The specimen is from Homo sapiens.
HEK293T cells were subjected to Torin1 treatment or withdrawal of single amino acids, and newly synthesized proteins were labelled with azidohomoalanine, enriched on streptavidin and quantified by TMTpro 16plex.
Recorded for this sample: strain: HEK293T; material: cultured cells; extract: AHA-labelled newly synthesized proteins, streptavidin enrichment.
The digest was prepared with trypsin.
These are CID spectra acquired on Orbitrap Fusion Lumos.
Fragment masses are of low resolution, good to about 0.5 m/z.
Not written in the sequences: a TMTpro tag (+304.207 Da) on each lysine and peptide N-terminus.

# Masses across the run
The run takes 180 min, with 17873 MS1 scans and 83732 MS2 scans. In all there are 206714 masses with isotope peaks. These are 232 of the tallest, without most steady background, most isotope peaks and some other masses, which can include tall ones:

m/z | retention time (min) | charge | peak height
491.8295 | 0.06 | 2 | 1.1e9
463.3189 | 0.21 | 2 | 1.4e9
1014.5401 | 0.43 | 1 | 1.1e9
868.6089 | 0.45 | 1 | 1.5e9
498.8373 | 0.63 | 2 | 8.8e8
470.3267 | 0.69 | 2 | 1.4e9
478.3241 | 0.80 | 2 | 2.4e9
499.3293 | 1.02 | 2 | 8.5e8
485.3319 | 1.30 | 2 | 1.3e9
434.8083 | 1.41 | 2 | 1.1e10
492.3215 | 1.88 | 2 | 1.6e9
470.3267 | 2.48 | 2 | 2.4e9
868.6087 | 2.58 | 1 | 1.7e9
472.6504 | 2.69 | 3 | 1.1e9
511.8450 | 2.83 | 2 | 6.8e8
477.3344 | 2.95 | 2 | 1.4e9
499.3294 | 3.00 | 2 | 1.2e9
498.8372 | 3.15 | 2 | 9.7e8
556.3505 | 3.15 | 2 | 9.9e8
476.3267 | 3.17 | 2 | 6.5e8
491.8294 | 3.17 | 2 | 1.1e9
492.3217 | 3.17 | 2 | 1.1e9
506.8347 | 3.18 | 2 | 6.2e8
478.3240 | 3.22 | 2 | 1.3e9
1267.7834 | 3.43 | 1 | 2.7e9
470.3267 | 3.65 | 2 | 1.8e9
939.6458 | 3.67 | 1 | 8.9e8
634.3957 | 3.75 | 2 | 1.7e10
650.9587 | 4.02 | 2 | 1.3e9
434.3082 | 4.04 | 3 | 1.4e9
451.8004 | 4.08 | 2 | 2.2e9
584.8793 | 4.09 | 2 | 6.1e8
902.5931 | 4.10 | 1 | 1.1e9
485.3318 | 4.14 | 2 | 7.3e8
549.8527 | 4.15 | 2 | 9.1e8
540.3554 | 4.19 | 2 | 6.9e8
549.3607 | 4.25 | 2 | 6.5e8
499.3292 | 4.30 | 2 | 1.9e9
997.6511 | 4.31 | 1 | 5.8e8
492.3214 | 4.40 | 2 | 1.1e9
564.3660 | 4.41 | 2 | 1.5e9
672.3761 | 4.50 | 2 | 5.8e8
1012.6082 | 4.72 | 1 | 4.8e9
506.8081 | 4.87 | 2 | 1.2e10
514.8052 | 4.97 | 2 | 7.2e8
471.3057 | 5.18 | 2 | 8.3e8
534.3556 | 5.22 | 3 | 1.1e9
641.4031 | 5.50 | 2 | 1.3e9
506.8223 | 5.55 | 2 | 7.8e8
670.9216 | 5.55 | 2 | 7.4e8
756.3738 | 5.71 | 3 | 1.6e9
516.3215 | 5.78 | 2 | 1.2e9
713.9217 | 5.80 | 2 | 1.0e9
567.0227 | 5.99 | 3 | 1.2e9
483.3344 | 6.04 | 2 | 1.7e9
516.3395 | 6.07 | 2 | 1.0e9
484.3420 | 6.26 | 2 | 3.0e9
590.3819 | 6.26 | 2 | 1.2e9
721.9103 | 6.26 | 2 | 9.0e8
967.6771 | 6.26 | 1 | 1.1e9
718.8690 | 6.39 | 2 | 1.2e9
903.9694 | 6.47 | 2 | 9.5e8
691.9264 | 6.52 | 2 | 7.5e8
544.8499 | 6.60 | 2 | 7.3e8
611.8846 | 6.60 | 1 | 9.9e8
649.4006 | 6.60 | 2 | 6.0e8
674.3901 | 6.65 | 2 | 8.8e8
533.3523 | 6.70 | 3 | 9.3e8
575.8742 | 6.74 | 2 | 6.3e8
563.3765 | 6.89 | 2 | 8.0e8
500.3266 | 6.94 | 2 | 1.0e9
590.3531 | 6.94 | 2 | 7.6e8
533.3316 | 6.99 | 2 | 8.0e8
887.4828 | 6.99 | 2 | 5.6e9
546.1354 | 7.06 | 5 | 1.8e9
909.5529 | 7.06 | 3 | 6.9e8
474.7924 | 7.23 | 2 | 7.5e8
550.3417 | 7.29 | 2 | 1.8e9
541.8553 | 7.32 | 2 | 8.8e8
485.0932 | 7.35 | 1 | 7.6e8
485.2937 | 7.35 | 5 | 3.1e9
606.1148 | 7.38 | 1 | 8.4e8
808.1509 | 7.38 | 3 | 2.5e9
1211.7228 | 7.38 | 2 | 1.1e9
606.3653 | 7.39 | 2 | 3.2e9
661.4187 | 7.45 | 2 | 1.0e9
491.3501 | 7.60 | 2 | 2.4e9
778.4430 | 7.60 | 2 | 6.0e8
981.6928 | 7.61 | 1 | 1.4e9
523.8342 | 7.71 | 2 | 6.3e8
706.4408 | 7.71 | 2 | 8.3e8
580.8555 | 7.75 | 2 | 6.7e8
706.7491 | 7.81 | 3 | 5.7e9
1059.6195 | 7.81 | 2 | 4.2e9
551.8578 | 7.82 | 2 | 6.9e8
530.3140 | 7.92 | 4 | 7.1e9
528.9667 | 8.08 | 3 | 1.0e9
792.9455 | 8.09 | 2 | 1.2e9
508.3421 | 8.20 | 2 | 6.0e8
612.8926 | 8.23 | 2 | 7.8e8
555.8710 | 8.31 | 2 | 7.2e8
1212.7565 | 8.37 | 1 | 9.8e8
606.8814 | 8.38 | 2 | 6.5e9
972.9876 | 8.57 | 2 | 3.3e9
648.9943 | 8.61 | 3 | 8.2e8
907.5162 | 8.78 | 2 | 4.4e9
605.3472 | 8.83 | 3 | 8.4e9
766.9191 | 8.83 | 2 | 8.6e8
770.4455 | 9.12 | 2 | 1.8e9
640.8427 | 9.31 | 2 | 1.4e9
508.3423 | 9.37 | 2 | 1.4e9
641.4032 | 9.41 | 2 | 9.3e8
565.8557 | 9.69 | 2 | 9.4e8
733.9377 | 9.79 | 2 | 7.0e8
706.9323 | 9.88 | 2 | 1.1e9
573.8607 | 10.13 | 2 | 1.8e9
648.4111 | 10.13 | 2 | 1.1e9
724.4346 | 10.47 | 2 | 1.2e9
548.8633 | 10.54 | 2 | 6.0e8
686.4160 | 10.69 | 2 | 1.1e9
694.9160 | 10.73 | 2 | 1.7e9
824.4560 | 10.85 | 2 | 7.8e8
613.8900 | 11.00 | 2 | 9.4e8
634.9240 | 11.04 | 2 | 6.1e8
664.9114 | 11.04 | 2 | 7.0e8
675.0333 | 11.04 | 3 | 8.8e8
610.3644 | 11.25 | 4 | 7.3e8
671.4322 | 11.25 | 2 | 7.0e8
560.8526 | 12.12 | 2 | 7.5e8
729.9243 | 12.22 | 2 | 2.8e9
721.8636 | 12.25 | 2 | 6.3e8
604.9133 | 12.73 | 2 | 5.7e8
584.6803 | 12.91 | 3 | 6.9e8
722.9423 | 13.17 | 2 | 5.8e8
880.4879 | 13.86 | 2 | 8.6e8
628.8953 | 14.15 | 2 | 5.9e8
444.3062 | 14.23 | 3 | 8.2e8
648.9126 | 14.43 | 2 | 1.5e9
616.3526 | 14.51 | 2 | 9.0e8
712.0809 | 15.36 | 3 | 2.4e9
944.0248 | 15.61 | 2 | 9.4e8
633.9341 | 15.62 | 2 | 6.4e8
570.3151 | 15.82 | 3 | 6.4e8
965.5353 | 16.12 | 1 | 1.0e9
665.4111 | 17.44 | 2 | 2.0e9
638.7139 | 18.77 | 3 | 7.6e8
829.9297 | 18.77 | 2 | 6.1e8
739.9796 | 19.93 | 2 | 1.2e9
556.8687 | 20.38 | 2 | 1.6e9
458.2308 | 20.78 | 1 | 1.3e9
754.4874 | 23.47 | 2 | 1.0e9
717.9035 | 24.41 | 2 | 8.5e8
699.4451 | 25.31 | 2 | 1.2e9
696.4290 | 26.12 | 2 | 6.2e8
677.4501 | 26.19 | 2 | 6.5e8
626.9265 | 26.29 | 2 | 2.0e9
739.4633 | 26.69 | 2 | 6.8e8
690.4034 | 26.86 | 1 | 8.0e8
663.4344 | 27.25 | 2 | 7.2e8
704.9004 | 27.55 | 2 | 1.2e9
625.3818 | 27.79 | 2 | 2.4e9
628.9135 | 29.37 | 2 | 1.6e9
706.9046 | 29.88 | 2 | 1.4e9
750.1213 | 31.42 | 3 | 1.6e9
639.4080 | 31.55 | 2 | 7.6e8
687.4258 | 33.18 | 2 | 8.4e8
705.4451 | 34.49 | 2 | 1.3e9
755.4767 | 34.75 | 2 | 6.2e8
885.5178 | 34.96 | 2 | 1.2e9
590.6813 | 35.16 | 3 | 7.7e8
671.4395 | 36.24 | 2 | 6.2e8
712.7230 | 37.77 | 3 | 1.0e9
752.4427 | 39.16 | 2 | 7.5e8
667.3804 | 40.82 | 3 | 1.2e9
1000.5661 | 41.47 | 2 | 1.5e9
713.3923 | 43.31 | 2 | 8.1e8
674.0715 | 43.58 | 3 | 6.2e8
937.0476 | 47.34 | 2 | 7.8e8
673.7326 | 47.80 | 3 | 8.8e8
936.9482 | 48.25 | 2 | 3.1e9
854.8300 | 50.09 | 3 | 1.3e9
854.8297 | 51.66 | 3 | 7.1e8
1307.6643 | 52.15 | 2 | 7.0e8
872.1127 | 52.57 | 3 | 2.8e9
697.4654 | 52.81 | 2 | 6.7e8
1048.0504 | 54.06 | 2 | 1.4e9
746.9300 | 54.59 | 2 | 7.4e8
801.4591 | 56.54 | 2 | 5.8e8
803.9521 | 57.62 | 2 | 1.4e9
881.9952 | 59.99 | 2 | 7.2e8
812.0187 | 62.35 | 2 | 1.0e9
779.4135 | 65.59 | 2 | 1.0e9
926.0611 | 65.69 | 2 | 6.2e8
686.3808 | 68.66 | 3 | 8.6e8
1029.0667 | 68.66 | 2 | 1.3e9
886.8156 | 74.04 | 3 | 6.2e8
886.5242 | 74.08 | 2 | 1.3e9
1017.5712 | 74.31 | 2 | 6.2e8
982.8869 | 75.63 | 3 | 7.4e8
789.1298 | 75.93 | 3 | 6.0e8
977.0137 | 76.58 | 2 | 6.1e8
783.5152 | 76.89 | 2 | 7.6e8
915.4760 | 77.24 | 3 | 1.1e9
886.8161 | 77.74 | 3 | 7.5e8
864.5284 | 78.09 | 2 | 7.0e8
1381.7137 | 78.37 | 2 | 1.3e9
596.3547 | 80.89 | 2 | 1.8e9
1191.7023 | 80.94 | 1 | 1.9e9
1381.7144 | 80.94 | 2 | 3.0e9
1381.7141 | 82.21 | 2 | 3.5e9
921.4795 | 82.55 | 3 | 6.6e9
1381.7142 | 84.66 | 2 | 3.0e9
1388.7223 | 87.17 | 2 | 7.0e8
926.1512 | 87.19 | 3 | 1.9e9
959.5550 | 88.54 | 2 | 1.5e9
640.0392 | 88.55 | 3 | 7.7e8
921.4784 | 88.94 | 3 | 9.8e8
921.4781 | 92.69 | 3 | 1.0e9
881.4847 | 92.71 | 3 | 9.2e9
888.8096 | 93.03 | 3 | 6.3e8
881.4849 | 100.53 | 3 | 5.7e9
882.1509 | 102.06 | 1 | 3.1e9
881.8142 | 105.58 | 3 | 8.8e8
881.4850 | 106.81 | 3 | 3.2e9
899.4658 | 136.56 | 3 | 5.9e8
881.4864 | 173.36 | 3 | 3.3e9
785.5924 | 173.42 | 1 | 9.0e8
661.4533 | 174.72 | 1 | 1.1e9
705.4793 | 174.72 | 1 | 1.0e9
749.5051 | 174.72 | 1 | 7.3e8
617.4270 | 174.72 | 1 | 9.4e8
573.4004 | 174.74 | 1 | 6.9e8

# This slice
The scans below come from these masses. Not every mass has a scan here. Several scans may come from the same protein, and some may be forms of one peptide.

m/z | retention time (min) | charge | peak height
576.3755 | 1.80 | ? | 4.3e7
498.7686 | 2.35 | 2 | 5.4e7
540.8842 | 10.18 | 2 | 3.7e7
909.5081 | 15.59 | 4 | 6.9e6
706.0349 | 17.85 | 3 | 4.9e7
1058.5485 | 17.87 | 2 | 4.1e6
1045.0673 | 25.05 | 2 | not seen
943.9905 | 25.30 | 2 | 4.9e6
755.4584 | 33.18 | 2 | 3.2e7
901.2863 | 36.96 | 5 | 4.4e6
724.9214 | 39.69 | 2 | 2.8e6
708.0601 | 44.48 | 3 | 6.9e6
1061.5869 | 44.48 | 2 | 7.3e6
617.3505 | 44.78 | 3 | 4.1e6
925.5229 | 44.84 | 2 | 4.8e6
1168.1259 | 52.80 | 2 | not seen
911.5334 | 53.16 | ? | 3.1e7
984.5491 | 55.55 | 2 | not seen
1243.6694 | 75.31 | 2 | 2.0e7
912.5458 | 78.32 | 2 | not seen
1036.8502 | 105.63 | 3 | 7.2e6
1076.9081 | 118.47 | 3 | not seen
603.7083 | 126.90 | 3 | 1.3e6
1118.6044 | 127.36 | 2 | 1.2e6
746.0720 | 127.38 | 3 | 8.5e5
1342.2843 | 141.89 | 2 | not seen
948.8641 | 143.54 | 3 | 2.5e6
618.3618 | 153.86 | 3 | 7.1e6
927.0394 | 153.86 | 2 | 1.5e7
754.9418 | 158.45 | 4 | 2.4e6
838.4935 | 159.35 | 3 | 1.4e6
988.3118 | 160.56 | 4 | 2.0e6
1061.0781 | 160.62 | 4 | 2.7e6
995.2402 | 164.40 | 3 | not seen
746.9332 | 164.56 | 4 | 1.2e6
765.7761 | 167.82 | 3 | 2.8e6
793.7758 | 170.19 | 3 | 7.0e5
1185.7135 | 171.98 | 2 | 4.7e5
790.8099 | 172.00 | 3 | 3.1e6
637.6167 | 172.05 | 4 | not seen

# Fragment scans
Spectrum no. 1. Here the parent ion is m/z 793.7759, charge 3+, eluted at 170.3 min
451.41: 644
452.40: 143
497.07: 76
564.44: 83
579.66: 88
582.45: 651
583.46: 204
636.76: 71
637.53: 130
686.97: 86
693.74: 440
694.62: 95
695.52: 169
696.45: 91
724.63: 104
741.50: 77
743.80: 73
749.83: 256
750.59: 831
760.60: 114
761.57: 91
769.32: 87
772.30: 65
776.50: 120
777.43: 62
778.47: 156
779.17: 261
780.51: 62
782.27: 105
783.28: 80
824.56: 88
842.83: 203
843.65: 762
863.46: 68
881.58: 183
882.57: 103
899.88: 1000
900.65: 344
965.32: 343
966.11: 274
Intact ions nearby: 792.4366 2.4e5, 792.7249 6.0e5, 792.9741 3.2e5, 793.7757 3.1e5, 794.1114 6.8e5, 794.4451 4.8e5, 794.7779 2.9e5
Peptide: DVLQSYFDLLGELMK
Posterior probability: 90%
Peak annotations: 451.41: y1; 452.40: y1 13C; 564.44: y2-H2O; 579.66: b7 2+; 582.45: y2; 583.46: y2 13C; 636.76: b8 2+; 693.74: b9 2+; 695.52: y3; 696.45: y3 13C; 760.60: b4; 778.47: b11 2+; 824.56: y4; 881.58: y5; 882.57: y5 13C; 899.88: b13 2+; 965.32: b14 2+

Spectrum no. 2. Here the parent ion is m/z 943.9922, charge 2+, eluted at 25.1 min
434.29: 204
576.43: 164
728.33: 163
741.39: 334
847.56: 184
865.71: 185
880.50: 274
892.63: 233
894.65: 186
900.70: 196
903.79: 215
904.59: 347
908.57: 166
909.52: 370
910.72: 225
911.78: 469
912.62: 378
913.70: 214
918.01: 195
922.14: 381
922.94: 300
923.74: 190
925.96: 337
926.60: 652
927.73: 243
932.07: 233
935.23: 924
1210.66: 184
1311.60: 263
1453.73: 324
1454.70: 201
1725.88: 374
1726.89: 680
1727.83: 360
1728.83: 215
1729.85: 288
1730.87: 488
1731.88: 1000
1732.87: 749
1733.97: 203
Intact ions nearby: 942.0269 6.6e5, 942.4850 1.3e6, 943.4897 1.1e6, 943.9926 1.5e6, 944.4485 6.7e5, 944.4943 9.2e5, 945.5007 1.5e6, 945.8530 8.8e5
Peptide: EAATSTLGGLGFSSER
Posterior probability: 90%
Peak annotations: 434.29: b1; 576.43: b3; 847.56: b6-H2O; 865.71: b6; 909.52: y9; 910.72: y9 13C; 935.23: p-H2O 2+; 1210.66: y12; 1311.60: y13; 1453.73: y15; 1454.70: y15 13C

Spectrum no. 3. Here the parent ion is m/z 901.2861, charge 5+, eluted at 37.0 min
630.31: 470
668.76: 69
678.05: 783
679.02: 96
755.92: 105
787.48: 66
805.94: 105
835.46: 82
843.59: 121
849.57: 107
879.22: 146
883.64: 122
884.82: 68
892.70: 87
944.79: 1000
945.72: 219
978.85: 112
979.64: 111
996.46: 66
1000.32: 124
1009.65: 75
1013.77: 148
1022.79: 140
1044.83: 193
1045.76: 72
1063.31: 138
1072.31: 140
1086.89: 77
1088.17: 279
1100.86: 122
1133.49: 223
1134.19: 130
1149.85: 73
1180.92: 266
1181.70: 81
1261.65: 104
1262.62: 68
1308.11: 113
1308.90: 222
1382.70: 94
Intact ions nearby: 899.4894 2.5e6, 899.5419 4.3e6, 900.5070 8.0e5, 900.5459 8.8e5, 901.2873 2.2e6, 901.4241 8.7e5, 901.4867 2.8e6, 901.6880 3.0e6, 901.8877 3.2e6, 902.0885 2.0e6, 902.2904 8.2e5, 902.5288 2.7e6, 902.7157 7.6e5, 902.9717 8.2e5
Peptide: TDTNVSKPSFAAESVGQSAEPPKPSVEPALQQHR
Posterior probability: 90%
Peak annotations: 678.05: b7 2+; 787.48: y19 3+; 835.46: b5; 843.59: b10 2+ or y21-H2O 3+; 849.57: y7; 879.22: b11 2+; 892.70: y22 3+; 944.79: y14 2+; 1022.79: b14 2+; 1072.31: b15 2+; 1088.17: y17 2+; 1100.86: b16 2+; 1180.92: y19 2+; 1261.65: y11; 1262.62: y11 13C; 1308.11: b20 2+

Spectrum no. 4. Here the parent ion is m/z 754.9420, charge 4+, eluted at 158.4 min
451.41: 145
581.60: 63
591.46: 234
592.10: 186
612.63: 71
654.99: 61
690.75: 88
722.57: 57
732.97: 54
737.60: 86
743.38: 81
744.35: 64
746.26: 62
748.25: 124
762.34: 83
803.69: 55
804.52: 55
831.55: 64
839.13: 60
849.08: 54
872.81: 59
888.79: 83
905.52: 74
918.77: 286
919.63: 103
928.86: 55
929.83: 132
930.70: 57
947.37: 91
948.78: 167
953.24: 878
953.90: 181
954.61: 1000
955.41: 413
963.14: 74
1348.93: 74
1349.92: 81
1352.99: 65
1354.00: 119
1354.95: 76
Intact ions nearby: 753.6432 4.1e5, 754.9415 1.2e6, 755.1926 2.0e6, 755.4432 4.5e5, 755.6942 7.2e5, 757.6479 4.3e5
Peptide: GGYKFFADLLDYIKALNR
Posterior probability: 99%
Peak annotations: 581.60: b5 2+; 591.46: y7 2+; 654.99: b6 2+; 690.75: b7 2+; 748.25: b8 2+; 762.34: y10 2+; 804.52: b9 2+; 849.08: b14 3+; 905.52: y5; 918.77: b11 2+; 928.86: y13 2+

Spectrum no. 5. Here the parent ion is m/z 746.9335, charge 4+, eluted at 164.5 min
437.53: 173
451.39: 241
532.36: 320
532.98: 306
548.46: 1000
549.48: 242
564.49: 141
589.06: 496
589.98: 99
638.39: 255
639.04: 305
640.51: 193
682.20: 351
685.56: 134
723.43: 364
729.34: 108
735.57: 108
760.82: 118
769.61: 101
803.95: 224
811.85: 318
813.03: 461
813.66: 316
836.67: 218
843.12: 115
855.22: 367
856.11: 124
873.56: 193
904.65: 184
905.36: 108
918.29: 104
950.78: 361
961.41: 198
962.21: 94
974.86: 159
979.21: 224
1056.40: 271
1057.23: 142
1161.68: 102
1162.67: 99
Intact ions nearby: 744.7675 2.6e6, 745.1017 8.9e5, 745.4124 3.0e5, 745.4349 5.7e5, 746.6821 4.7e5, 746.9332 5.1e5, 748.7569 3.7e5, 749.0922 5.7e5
Peptide: IMDATNILVSPLVYLYPDIPK isolated at M+1
Posterior probability: 95%
Peak annotations: 437.53: y5 2+; 451.39: y1; 548.46: y2; 682.20: b10 2+; 735.57: b4; 811.85: y11 2+; 836.67: b5 or b13 2+; 855.22: y12 2+; 873.56: y5; 904.65: y13 2+; 918.29: b14 2+; 950.78: b6; 961.41: y14 2+; 974.86: b15 2+; 1056.40: b16 2+

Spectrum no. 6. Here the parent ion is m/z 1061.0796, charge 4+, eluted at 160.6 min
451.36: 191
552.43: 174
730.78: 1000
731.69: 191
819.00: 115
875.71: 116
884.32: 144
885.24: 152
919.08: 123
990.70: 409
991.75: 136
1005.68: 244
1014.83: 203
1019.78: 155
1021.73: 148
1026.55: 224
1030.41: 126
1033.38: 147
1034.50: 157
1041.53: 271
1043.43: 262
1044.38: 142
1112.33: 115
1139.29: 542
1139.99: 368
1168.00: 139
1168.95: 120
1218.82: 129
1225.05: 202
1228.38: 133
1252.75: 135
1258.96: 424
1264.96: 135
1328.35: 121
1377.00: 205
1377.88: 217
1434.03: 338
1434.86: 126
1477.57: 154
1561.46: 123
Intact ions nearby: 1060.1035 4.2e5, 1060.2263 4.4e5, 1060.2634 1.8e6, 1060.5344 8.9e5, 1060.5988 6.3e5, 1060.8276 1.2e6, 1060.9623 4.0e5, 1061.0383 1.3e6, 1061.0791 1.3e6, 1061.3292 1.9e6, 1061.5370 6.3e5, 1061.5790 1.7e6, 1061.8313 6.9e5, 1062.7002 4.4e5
Peptide: NVNFFTKPPIGTWDQVAEVLSWQFSSTTK isolated at M+1
Posterior probability: 25%
Alternatives: NVN(deam)FFTKPPIGTWDQVAEVLSWQFSSTTK (confidence 15%); N(deam)VNFFTKPPIGTWDQVAEVLSWQFSSTTK (confidence 10%); NVNFFTKPPIGTWDQ(deam)VAEVLSWQFSSTTK (confidence 5%)
Peak annotations under the best match: 451.36: y1; 552.43: y2; 730.78: b7 2+; 884.32: b10 2+; 1377.00: b19 2+

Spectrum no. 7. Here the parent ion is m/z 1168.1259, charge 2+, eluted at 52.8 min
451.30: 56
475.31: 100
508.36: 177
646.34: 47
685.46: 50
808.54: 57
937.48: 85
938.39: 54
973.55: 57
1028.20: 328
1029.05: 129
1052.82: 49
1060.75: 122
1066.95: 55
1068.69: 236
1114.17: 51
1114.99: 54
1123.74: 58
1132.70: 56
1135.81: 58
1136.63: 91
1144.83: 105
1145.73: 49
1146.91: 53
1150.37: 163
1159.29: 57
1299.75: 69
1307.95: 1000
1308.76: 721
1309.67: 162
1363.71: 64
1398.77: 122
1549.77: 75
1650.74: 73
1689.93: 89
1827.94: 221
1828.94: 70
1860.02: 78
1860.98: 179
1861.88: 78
Peptide: GLPLTGEYYVEN(deam)ADGK
Posterior probability: 85%
Peak annotations: 451.30: y1; 475.31: b2; 508.36: y2; 685.46: b4; 1135.81: b8; 1159.29: p-H2O 2+; 1363.71: y9; 1549.77: y11; 1650.74: y12; 1827.94: b14; 1828.94: b14 13C; 1860.98: y14; 1861.88: y14 13C

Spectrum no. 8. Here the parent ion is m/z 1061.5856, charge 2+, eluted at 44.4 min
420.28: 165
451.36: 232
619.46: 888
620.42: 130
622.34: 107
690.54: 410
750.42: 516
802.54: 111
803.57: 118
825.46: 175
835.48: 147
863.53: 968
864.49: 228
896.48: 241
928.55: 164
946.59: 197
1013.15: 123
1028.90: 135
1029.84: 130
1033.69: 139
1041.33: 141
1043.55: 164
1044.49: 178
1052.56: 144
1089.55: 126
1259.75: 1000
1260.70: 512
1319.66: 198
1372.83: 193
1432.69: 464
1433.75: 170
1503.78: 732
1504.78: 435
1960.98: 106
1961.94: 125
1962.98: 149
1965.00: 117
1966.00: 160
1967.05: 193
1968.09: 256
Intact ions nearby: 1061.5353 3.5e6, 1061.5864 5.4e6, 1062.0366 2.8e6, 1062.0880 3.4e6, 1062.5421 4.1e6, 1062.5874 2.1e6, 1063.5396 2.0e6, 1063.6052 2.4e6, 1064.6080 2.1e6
Peptide: DMAQLPETEIAPAK
Posterior probability: 99%
Peak annotations: 420.28: b1; 451.36: y1; 619.46: y3; 620.42: y3 13C; 622.34: b3; 690.54: y4; 750.42: b4; 803.57: y5; 835.48: a5; 863.53: b5; 864.49: b5 13C; 1033.69: y7; 1052.56: p-H2O 2+; 1089.55: b7; 1259.75: y9; 1260.70: y9 13C; 1319.66: b9; 1372.83: y10; 1432.69: b10; 1433.75: b10 13C; 1503.78: b11; 1504.78: b11 13C

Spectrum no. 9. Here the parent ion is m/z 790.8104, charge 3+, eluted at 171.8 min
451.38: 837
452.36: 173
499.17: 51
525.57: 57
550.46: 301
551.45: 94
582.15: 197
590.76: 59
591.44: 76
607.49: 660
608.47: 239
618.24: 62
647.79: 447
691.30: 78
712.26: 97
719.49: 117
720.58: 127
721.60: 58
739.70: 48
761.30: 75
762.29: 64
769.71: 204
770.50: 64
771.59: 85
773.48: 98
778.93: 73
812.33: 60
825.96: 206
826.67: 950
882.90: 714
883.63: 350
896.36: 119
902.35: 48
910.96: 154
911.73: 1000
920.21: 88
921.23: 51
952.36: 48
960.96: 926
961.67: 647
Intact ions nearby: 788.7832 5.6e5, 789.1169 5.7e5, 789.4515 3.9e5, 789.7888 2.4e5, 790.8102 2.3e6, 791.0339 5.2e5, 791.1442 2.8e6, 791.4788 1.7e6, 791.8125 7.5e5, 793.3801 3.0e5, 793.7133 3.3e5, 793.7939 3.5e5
Peptide: TFLQTATLIEDILGVK
Posterior probability: 90%
Peak annotations: 451.38: y1; 452.36: y1 13C; 550.46: y2; 551.45: y2 13C; 582.15: b8-H2O 2+; 607.49: y3; 608.47: y3 13C; 647.79: b9 2+; 712.26: b10 2+; 720.58: y4; 721.60: y4 13C; 769.71: b11 2+; 825.96: b12 2+; 882.90: b13 2+; 910.96: b14 2+; 960.96: b15 2+

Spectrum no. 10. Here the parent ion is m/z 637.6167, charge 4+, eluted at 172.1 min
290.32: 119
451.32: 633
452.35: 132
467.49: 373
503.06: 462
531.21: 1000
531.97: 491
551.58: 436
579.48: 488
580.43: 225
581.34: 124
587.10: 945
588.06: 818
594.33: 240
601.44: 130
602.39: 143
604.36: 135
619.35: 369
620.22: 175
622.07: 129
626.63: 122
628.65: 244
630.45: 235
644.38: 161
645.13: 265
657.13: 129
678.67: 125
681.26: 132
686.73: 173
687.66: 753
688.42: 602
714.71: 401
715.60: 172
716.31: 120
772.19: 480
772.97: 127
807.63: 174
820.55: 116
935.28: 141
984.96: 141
Peptide: SIVSELAGLLSAMEYVQK isolated at M+1
Posterior probability: 99%
Peak annotations: 290.32: y2 2+; 451.32: y1; 452.35: y1 13C; 551.58: y6 2+; 579.48: y2; 580.43: y2 13C; 604.36: b3; 630.45: y8 2+; 644.38: b10 2+; 686.73: y9 2+; 714.71: b12-H2O 2+; 772.19: y11 2+; 807.63: y12 2+; 820.55: b5; 935.28: b15 2+; 984.96: b16 2+

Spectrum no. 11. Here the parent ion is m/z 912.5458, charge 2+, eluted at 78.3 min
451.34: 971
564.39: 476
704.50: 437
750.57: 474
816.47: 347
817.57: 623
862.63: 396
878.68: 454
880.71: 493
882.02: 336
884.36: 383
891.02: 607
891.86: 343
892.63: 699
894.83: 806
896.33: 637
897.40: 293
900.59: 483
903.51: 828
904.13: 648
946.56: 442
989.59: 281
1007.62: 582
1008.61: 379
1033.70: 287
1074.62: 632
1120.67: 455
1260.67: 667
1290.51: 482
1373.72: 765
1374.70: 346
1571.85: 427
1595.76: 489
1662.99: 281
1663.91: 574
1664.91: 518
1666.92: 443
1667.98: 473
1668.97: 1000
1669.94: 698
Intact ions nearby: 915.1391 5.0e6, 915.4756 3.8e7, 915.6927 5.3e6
Peptide: GTAGLLEQWLK
Posterior probability: 99%
Peak annotations: 451.34: y1; 564.39: y2; 704.50: b5; 750.57: y3; 817.57: b6; 878.68: y4; 903.51: p-H2O 2+; 946.56: b7; 989.59: y5-H2O; 1007.62: y5; 1008.61: y5 13C; 1074.62: b8; 1120.67: y6; 1260.67: b9; 1373.72: b10; 1374.70: b10 13C

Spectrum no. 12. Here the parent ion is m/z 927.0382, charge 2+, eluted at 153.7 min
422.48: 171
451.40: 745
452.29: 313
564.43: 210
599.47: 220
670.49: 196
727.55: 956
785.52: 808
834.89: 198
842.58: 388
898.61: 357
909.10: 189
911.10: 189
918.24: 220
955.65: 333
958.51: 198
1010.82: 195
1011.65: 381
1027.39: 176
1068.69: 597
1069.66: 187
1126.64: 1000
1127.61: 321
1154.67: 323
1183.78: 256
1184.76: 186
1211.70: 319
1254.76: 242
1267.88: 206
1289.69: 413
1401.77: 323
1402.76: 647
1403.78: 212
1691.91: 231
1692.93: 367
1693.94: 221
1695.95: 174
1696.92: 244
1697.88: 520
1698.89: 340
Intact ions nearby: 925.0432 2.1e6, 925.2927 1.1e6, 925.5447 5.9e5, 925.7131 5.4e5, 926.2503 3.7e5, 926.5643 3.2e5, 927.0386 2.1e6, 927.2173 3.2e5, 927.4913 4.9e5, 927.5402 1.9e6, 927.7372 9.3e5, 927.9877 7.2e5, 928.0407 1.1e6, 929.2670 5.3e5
Peptide: FFADLLDYIK
Posterior probability: 99%
Peak annotations: 451.40: y1; 564.43: y2; 599.47: b2; 670.49: b3; 727.55: y3; 785.52: b4; 842.58: y4; 898.61: b5; 918.24: p-H2O 2+; 955.65: y5; 1011.65: b6; 1068.69: y6; 1069.66: y6 13C; 1126.64: b7; 1127.61: b7 13C; 1183.78: y7; 1184.76: y7 13C; 1254.76: y8; 1289.69: b8; 1401.77: y9; 1402.76: b9; 1403.78: b9 13C

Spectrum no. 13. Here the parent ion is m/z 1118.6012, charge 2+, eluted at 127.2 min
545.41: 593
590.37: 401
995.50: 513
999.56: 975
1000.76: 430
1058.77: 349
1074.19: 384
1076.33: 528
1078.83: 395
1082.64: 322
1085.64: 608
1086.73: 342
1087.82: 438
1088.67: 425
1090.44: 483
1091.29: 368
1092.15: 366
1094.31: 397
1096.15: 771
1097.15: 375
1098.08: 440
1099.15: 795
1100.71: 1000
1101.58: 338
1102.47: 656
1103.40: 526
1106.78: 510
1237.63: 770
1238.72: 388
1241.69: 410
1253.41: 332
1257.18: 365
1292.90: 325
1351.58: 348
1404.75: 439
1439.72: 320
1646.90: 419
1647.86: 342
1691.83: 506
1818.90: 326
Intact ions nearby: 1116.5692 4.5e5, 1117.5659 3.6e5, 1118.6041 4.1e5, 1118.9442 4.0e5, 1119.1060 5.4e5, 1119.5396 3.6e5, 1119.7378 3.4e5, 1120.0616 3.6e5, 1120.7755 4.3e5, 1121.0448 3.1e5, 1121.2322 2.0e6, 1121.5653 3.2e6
Peptide: IGDELYLEPLEDGLSLR
Posterior probability: 90%
Peak annotations: 545.41: y5; 590.37: b3; 995.50: b6; 999.56: y9; 1000.76: y9 13C; 1237.63: b8; 1238.72: b8 13C; 1241.69: y11; 1404.75: y12; 1646.90: y14; 1647.86: y14 13C; 1691.83: b12; 1818.90: y16

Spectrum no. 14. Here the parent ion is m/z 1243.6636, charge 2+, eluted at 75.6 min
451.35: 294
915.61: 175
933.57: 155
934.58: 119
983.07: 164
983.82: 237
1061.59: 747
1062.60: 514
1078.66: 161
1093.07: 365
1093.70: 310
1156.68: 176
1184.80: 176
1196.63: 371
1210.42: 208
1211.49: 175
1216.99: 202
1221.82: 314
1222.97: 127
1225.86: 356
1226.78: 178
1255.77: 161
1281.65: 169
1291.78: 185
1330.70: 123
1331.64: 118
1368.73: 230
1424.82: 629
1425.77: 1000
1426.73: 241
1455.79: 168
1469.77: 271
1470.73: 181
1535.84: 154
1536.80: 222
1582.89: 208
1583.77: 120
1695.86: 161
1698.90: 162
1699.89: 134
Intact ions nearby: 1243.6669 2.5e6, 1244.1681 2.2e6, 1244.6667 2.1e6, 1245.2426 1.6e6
Peptide: no reliable match

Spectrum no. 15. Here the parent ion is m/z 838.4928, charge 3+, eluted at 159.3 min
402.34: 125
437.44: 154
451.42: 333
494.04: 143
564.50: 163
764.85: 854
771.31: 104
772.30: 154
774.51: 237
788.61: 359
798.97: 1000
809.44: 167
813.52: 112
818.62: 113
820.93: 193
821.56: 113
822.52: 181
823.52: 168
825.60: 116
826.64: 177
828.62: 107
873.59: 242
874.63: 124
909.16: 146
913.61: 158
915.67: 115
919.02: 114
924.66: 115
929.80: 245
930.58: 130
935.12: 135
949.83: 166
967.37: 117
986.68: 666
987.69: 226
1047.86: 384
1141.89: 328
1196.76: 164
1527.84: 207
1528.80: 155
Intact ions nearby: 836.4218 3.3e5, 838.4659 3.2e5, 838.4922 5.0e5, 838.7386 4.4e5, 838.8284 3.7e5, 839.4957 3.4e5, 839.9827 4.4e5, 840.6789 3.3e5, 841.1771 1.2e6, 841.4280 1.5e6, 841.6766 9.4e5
Peptide: VLGEAVLPFSPALAEVTLGIGR
Posterior probability: 90%
Peak annotations: 402.34: y4; 437.44: b6 2+; 494.04: b7 2+; 764.85: y15 2+; 774.51: b5; 820.93: y16 2+; 873.59: b6; 874.63: b6 13C; 915.67: y9; 949.83: b16 2+; 986.68: b7; 987.69: b7 13C; 1047.86: b18-H2O 2+; 1141.89: b20 2+; 1196.76: y12; 1527.84: y15; 1528.80: y15 13C

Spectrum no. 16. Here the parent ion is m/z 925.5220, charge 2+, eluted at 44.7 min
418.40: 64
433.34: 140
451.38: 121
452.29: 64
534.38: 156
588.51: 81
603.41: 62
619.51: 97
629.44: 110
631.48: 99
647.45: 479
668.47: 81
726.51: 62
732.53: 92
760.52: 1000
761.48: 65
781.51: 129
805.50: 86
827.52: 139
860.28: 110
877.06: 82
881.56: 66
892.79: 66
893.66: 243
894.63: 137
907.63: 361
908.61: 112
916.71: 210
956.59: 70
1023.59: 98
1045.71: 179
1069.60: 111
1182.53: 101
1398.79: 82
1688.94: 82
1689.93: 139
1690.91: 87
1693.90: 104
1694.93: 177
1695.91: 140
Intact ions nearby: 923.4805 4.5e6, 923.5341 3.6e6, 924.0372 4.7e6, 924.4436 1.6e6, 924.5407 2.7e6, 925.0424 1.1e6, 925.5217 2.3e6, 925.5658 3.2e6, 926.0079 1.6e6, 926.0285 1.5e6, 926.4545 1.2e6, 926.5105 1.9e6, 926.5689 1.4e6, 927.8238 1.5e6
Peptide: FSEILETSSTK
Posterior probability: 99%
Peak annotations: 433.34: y1-H2O; 451.38: y1; 452.29: b1; 534.38: y2-H2O; 647.45: y9-H2O 2+; 668.47: b3; 726.51: y4; 781.51: b4; 827.52: y5; 916.71: p-H2O 2+; 956.59: y6; 1023.59: b6; 1069.60: y7; 1398.79: y10

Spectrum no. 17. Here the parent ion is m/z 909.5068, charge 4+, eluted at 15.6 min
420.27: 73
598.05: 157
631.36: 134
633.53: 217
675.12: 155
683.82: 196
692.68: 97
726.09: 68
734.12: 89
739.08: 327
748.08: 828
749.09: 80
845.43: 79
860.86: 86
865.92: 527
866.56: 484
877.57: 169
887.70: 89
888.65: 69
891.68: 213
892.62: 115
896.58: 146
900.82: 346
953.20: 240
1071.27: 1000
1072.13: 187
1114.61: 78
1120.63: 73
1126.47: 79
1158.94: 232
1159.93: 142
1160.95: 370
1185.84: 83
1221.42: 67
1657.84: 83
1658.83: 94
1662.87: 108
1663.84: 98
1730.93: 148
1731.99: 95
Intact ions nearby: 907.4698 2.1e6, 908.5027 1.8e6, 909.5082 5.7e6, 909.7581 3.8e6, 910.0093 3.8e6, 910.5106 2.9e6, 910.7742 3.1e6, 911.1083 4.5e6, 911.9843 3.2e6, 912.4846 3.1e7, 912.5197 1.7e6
Peptide: KEVTQATQPEAIPQGTNITEEKPGR
Posterior probability: 90%
Peak annotations: 598.05: b5 2+; 633.53: b6 2+; 683.82: b7 2+; 739.08: b8-H2O 2+; 748.08: b8 2+; 860.86: b10 2+; 865.92: y13 2+; 866.56: b2; 887.70: b11-H2O 2+; 896.58: b11 2+; 953.20: b12 2+; 1071.27: y17 2+; 1120.63: y7; 1185.84: y19 2+; 1221.42: y20 2+; 1730.93: y13 or b24 2+

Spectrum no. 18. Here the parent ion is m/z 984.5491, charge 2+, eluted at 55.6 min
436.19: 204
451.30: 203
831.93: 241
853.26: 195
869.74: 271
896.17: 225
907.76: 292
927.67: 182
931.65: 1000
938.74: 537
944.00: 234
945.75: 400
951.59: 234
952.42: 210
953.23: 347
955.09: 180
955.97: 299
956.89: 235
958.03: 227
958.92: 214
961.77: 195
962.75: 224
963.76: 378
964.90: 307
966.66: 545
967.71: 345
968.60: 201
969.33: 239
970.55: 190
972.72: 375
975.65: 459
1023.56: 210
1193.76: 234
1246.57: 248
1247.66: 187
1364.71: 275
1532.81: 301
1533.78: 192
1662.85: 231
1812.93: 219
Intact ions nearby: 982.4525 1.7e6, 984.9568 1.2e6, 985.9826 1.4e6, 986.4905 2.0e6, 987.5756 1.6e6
Peptide: MPAILDGEEAVSK
Posterior probability: 90%
Peak annotations: 436.19: b1; 451.30: y1; 927.67: b6-H2O; 945.75: b6; 966.66: y6; 967.71: y6 13C; 975.65: p-H2O 2+; 1023.56: y7; 1364.71: y10; 1532.81: y12; 1533.78: y12 13C

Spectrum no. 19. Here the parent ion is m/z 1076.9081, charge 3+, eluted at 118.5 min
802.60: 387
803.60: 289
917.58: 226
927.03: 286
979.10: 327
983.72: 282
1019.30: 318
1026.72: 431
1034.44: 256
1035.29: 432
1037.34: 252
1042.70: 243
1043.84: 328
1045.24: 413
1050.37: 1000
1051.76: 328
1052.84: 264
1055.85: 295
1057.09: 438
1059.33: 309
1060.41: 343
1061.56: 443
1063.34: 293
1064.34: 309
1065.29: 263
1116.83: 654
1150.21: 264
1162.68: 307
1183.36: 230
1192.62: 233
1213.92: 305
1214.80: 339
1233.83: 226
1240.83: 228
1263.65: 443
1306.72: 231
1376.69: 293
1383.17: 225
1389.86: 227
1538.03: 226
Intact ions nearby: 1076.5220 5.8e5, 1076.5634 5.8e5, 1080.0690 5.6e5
Peptide: AAGGIELFVGGIGPDGHIAFNEPGSSLVSR
Posterior probability: 90%
Peak annotations: 802.60: y8; 927.03: b17 2+; 983.72: b18 2+; 1019.30: b19 2+; 1034.44: y21 2+; 1045.24: y10; 1162.68: b9; 1192.62: y11; 1213.92: y24 2+; 1263.65: y12; 1376.69: y13; 1389.86: b12

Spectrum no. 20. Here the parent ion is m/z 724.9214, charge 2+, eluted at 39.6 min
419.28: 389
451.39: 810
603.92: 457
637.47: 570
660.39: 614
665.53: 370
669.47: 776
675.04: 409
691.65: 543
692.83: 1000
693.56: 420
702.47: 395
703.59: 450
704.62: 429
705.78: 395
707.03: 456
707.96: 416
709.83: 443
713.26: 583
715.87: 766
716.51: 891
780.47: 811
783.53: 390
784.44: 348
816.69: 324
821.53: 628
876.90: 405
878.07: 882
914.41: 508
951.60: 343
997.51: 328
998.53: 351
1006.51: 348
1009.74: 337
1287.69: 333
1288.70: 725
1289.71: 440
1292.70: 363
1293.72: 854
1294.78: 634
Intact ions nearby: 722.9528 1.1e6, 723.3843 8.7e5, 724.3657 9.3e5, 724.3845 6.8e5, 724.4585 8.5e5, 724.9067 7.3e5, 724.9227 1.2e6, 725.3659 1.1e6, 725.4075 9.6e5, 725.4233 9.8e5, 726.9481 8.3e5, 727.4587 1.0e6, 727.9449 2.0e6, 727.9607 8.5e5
Peptide: FNVDAFK
Posterior probability: 90%
Peak annotations: 451.39: y1; 637.47: a3; 665.53: b3; 669.47: y3; 715.87: p-H2O 2+; 780.47: b4; 784.44: y4; 997.51: y6; 998.53: b6

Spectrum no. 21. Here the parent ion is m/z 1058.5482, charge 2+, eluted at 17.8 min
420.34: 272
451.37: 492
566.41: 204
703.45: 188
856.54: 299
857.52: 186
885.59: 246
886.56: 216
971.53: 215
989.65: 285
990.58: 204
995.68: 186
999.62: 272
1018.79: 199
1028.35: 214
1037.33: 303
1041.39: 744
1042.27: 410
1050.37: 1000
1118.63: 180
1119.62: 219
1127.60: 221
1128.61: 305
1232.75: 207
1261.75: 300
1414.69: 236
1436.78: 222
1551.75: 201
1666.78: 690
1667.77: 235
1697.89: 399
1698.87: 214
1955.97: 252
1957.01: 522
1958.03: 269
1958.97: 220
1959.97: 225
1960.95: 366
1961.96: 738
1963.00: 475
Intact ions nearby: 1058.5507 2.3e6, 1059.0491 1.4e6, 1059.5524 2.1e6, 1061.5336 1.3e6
Peptide: DNFGFIETANHDK
Posterior probability: 99%
Peak annotations: 420.34: b1; 451.37: y1; 566.41: y2; 703.45: y3; 885.59: b5; 971.53: y6-H2O; 989.65: y6; 990.58: y6 13C; 1118.63: y7; 1127.60: b7

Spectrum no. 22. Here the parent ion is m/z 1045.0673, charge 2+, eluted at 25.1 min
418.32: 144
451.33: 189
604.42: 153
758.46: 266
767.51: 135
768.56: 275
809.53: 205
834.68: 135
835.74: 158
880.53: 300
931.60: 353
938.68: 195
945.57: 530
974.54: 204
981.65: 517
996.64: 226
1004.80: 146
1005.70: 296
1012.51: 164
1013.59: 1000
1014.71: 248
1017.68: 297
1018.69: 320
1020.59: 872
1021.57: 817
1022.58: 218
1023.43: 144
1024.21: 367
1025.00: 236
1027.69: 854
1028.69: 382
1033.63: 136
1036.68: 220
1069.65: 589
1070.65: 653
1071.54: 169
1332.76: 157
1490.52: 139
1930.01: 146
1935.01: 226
Peptide: GITEEADPTIYSGK
Posterior probability: 55%
Peak annotations: 451.33: y1; 758.46: y4; 834.68: b5; 1020.59: b7; 1069.65: y7

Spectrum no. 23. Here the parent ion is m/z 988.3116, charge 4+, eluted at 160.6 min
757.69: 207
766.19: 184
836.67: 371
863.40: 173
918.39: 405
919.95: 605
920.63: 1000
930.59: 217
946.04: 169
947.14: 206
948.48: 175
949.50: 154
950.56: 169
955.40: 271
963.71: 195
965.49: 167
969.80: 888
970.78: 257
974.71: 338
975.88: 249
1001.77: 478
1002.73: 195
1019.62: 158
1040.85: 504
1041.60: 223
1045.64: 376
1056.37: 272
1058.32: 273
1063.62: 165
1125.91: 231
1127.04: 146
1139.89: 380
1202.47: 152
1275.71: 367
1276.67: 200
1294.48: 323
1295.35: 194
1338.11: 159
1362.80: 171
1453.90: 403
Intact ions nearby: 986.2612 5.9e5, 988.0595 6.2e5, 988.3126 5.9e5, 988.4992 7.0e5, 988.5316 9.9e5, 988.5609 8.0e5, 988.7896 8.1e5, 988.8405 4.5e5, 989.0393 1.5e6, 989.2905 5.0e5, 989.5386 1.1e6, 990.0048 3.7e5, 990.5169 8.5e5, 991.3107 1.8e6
Peptide: IMDATNILVSPLVYLYPDIPKEEAFGK isolated at M+1
Posterior probability: 90%
Peak annotations: 757.69: y8 2+; 836.67: b13 2+; 863.40: y17 3+; 918.39: b14 2+; 950.56: b6; 974.71: b15 2+; 1001.77: y12 2+; 1045.64: b7-H2O; 1056.37: b16 2+; 1058.32: y13 2+; 1063.62: b7; 1139.89: y14 2+; 1275.71: b9; 1276.67: b9 13C; 1294.48: y17 2+; 1338.11: y18 2+; 1362.80: b10

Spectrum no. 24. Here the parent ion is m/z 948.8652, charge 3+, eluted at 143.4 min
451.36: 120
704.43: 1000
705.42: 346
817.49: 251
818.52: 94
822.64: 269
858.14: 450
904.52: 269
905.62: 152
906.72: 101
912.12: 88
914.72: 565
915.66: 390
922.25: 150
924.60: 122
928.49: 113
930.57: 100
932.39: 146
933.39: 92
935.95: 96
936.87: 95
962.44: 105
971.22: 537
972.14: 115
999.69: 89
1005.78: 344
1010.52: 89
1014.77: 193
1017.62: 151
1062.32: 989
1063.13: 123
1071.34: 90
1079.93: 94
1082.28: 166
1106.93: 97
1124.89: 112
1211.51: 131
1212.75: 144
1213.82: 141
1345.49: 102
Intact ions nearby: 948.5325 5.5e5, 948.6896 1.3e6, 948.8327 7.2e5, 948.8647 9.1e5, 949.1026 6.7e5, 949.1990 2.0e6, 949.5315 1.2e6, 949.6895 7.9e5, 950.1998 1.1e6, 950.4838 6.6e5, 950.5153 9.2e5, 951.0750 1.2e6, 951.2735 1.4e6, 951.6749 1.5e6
Peptide: SLSLGPSAAEINQAALLSIPGFVER
Posterior probability: 60%
Peak annotations: 704.43: y6; 817.49: y7; 818.52: y7 13C; 822.64: b14 2+; 858.14: b15 2+; 904.52: y8; 905.62: y8 13C; 914.72: y17 2+ or b16 2+; 928.49: b7-H2O; 971.22: b17 2+; 999.69: b8-H2O or y9-H2O; 1005.78: b18-H2O 2+; 1014.77: b18 2+; 1017.62: y9 or b8; 1062.32: b19-H2O 2+; 1071.34: b19 2+; 1212.75: b22-H2O 2+

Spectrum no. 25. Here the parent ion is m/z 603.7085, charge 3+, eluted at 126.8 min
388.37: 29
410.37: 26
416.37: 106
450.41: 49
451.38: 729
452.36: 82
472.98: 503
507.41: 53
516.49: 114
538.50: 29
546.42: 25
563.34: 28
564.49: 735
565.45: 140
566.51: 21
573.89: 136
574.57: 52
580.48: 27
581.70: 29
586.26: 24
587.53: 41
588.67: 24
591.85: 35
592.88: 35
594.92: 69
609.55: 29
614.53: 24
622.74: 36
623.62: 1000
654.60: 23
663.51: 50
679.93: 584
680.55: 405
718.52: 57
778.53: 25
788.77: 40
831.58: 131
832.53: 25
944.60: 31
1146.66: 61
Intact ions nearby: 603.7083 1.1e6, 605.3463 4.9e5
Peptide: NWLLLSDVLK
Posterior probability: 99%
Peak annotations: 416.37: b4 2+; 451.38: y1; 452.36: y1 13C; 472.98: b5 2+; 507.41: b6-H2O 2+; 516.49: b6 2+; 564.49: y2; 565.45: y2 13C; 573.89: b7 2+; 614.53: b8-H2O 2+; 623.62: b8 2+; 663.51: y3; 679.93: b9 2+; 718.52: b3; 778.53: y4; 831.58: b4; 832.53: b4 13C; 944.60: b5; 1146.66: b7

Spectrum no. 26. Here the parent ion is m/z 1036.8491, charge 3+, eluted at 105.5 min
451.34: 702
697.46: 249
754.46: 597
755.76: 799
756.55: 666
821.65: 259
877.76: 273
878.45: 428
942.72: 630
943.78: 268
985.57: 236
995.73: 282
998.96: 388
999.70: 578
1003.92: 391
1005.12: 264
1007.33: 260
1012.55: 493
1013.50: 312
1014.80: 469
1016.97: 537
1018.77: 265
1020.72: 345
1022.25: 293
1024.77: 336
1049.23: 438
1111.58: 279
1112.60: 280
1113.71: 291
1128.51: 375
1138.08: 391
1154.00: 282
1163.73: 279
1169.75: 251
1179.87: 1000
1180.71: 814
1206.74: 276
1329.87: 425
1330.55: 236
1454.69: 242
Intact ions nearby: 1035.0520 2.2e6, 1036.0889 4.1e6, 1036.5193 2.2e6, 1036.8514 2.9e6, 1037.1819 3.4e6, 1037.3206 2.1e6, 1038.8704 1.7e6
Peptide: SVDPTQ(deam)TEYQGMIEIVEEGDMK
Posterior probability: 60%
Alternatives: SVDPTQTEYQ(deam)GMIEIVEEGDMK (confidence 20%)
Too few site-determining ions to place the modification firmly.
Peak annotations under the best match: 451.34: y1; 697.46: y3; 754.46: y4; 878.45: b13 2+; 999.70: b15 2+; 1012.55: y6; 1013.50: y6 13C; 1049.23: b16 2+; 1111.58: y7; 1113.71: b17 2+; 1163.73: b8; 1206.74: b19 2+ or y8-H2O; 1329.87: b21 2+; 1454.69: b10

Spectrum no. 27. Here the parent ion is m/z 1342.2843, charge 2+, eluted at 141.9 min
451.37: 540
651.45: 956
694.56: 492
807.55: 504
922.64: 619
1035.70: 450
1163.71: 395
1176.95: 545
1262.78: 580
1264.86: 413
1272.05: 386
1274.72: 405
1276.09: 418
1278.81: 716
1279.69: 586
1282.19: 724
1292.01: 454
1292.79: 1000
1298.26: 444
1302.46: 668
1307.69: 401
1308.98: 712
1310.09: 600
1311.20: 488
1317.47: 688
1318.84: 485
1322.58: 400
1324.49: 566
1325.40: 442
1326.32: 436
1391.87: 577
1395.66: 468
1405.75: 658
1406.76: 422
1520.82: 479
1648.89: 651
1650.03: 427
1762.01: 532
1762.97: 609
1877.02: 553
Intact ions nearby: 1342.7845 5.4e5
Peptide: YLLLNNQELNELSAISLK
Posterior probability: 90%
Peak annotations: 451.37: y1; 651.45: y3; 694.56: b3; 807.55: b4; 922.64: y6; 1035.70: y7; 1163.71: b7; 1274.72: b8-H2O; 1278.81: y9; 1279.69: y9 13C; 1292.79: b8; 1391.87: y10; 1405.75: b9; 1406.76: b9 13C; 1520.82: y11; 1648.89: y12 or b11; 1762.01: b12; 1762.97: y13; 1877.02: y14

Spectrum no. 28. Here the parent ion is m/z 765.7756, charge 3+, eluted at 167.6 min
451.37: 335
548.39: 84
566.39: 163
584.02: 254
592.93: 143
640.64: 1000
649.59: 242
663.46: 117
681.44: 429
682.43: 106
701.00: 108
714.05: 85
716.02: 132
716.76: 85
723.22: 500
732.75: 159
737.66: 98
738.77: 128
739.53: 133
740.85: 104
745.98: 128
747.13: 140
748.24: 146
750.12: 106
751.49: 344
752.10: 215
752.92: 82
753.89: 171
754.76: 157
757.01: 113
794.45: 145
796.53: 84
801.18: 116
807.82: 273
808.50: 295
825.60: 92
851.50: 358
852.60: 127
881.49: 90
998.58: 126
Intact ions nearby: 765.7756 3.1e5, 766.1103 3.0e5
Peptide: LLFEYLTLFGIDDK
Posterior probability: 99%
Peak annotations: 451.37: y1; 548.39: y2-H2O; 566.39: y2; 584.02: b7-H2O 2+; 592.93: b7 2+; 640.64: b8-H2O 2+; 649.59: b8 2+; 663.46: y9 2+ or y3-H2O; 681.44: y3; 682.43: y3 13C; 723.22: b9 2+; 751.49: b10 2+; 794.45: y4; 851.50: y5; 852.60: y5 13C; 998.58: y6

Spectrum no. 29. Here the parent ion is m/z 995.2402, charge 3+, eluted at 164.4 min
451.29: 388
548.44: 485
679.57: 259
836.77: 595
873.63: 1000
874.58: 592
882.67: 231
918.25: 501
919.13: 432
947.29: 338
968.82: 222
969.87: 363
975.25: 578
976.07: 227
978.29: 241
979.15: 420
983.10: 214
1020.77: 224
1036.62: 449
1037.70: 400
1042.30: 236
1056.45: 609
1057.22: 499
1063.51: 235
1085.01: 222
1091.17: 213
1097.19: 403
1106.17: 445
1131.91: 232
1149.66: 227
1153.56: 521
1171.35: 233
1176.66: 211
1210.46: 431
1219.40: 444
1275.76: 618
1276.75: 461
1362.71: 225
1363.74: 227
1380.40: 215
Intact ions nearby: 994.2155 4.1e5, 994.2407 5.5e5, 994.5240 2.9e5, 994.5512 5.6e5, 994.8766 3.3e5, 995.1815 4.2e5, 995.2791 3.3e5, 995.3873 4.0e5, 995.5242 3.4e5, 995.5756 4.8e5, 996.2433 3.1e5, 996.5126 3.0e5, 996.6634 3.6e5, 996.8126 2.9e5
Peptide: IMDATNILVSPLVYLYPDIPK
Posterior probability: 99%
Peak annotations: 451.29: y1; 548.44: y2; 836.77: b13 2+; 873.63: y5; 874.58: y5 13C; 918.25: b14 2+; 1036.62: y6; 1056.45: b16 2+; 1063.51: b7; 1149.66: y7; 1176.66: b8; 1275.76: b9; 1276.75: b9 13C; 1362.71: b10; 1363.74: b10 13C

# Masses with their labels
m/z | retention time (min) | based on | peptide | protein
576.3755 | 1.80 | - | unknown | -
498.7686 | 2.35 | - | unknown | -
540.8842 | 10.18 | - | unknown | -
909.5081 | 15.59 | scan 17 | KEVTQATQPEAIPQGTNITEEKPGR | BCOR
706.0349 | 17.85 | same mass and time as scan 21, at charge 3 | DNFGFIETANHDK | CSDE1
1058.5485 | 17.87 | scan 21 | DNFGFIETANHDK | CSDE1
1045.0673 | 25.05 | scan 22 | GITEEADPTIYSGK (uncertain) | CSDE1, if the peptide is right
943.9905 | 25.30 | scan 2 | EAATSTLGGLGFSSER | BCOR
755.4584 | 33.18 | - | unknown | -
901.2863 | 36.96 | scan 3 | TDTNVSKPSFAAESVGQSAEPPKPSVEPALQQHR | BCOR
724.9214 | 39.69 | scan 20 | FNVDAFK | TRPC4AP (or a close relative)
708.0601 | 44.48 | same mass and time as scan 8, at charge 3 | DMAQLPETEIAPAK | MAP4
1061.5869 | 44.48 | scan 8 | DMAQLPETEIAPAK | MAP4
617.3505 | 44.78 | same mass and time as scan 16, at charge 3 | FSEILETSSTK | BCOR
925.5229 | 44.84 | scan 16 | FSEILETSSTK | BCOR
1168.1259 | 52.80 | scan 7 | GLPLTGEYYVEN(deam)ADGK | BCOR
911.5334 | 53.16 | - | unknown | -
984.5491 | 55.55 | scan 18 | MPAILDGEEAVSK | HMCES
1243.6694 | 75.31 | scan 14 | unknown | -
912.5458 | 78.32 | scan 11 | GTAGLLEQWLK | HMCES
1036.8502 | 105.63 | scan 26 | SVDPTQ(deam)TEYQGMIEIVEEGDMK (uncertain) | CSDE1, if the peptide is right
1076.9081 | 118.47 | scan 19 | AAGGIELFVGGIGPDGHIAFNEPGSSLVSR | GNPDA1
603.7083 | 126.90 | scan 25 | NWLLLSDVLK | BCOR
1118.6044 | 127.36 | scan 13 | IGDELYLEPLEDGLSLR | RAD9A
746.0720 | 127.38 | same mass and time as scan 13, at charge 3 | IGDELYLEPLEDGLSLR | RAD9A
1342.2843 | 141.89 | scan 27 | YLLLNNQELNELSAISLK | TRPC4AP
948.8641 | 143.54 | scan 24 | SLSLGPSAAEINQAALLSIPGFVER (uncertain) | TRPC4AP, if the peptide is right
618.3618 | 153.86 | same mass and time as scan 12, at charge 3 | FFADLLDYIK | HPRT1
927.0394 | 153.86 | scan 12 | FFADLLDYIK | HPRT1
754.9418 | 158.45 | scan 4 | GGYKFFADLLDYIKALNR | HPRT1
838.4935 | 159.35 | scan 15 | VLGEAVLPFSPALAEVTLGIGR | RAD9A
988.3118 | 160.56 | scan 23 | IMDATNILVSPLVYLYPDIPKEEAFGK isolated at M+1 | STAT3
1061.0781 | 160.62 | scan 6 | NVNFFTKPPIGTWDQVAEVLSWQFSSTTK isolated at M+1 (only a guess) | STAT3, if the peptide is right
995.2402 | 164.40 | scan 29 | IMDATNILVSPLVYLYPDIPK | STAT3
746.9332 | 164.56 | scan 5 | IMDATNILVSPLVYLYPDIPK isolated at M+1 | STAT3
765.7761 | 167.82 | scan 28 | LLFEYLTLFGIDDK | HARS1
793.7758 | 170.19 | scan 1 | DVLQSYFDLLGELMK | TRPC4AP
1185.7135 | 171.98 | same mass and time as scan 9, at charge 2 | TFLQTATLIEDILGVK | TRPC4AP
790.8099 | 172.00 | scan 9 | TFLQTATLIEDILGVK | TRPC4AP
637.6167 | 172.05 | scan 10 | SIVSELAGLLSAMEYVQK isolated at M+1 | STAT3

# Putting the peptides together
- Scans 1, 9, 20 and 27: 4 peptides of Short transient receptor potential channel 4-associated protein (TRPC4AP, Q8TEL6). These scans cover residues 203-218, 473-490 and 577-598 of its 797 residues. 1 of the peptides could also come from a close relative. Scan 24 may belong here too.
- Scans 2, 3, 7, 16, 17 and 25: 6 peptides of BCL-6 corepressor (BCOR, Q6W2J9). These scans cover residues 103-118, 764-774, 817-850, 1235-1259, 1376-1391 and 1662-1671 of its 1755 residues.
- Scans 4 and 12: 2 peptides of Hypoxanthine-guanine phosphoribosyltransferase (HPRT1, P00492). These scans cover residues 70-87 of its 218 residues.
- Scans 5, 10, 23 and 29: 3 peptides of Signal transducer and activator of transcription 3 (STAT3, P40763). These scans cover residues 216-233 and 659-685 of its 770 residues. Scan 6 may belong here too.
- Scans 11 and 18: 2 peptides of Abasic site processing protein HMCES (HMCES, Q96FZ2). These scans cover residues 213-225 and 329-339 of its 354 residues.
- Scans 13 and 15: 2 peptides of Cell cycle checkpoint control protein RAD9A (RAD9A, Q99638). These scans cover residues 23-39 and 151-172 of its 391 residues.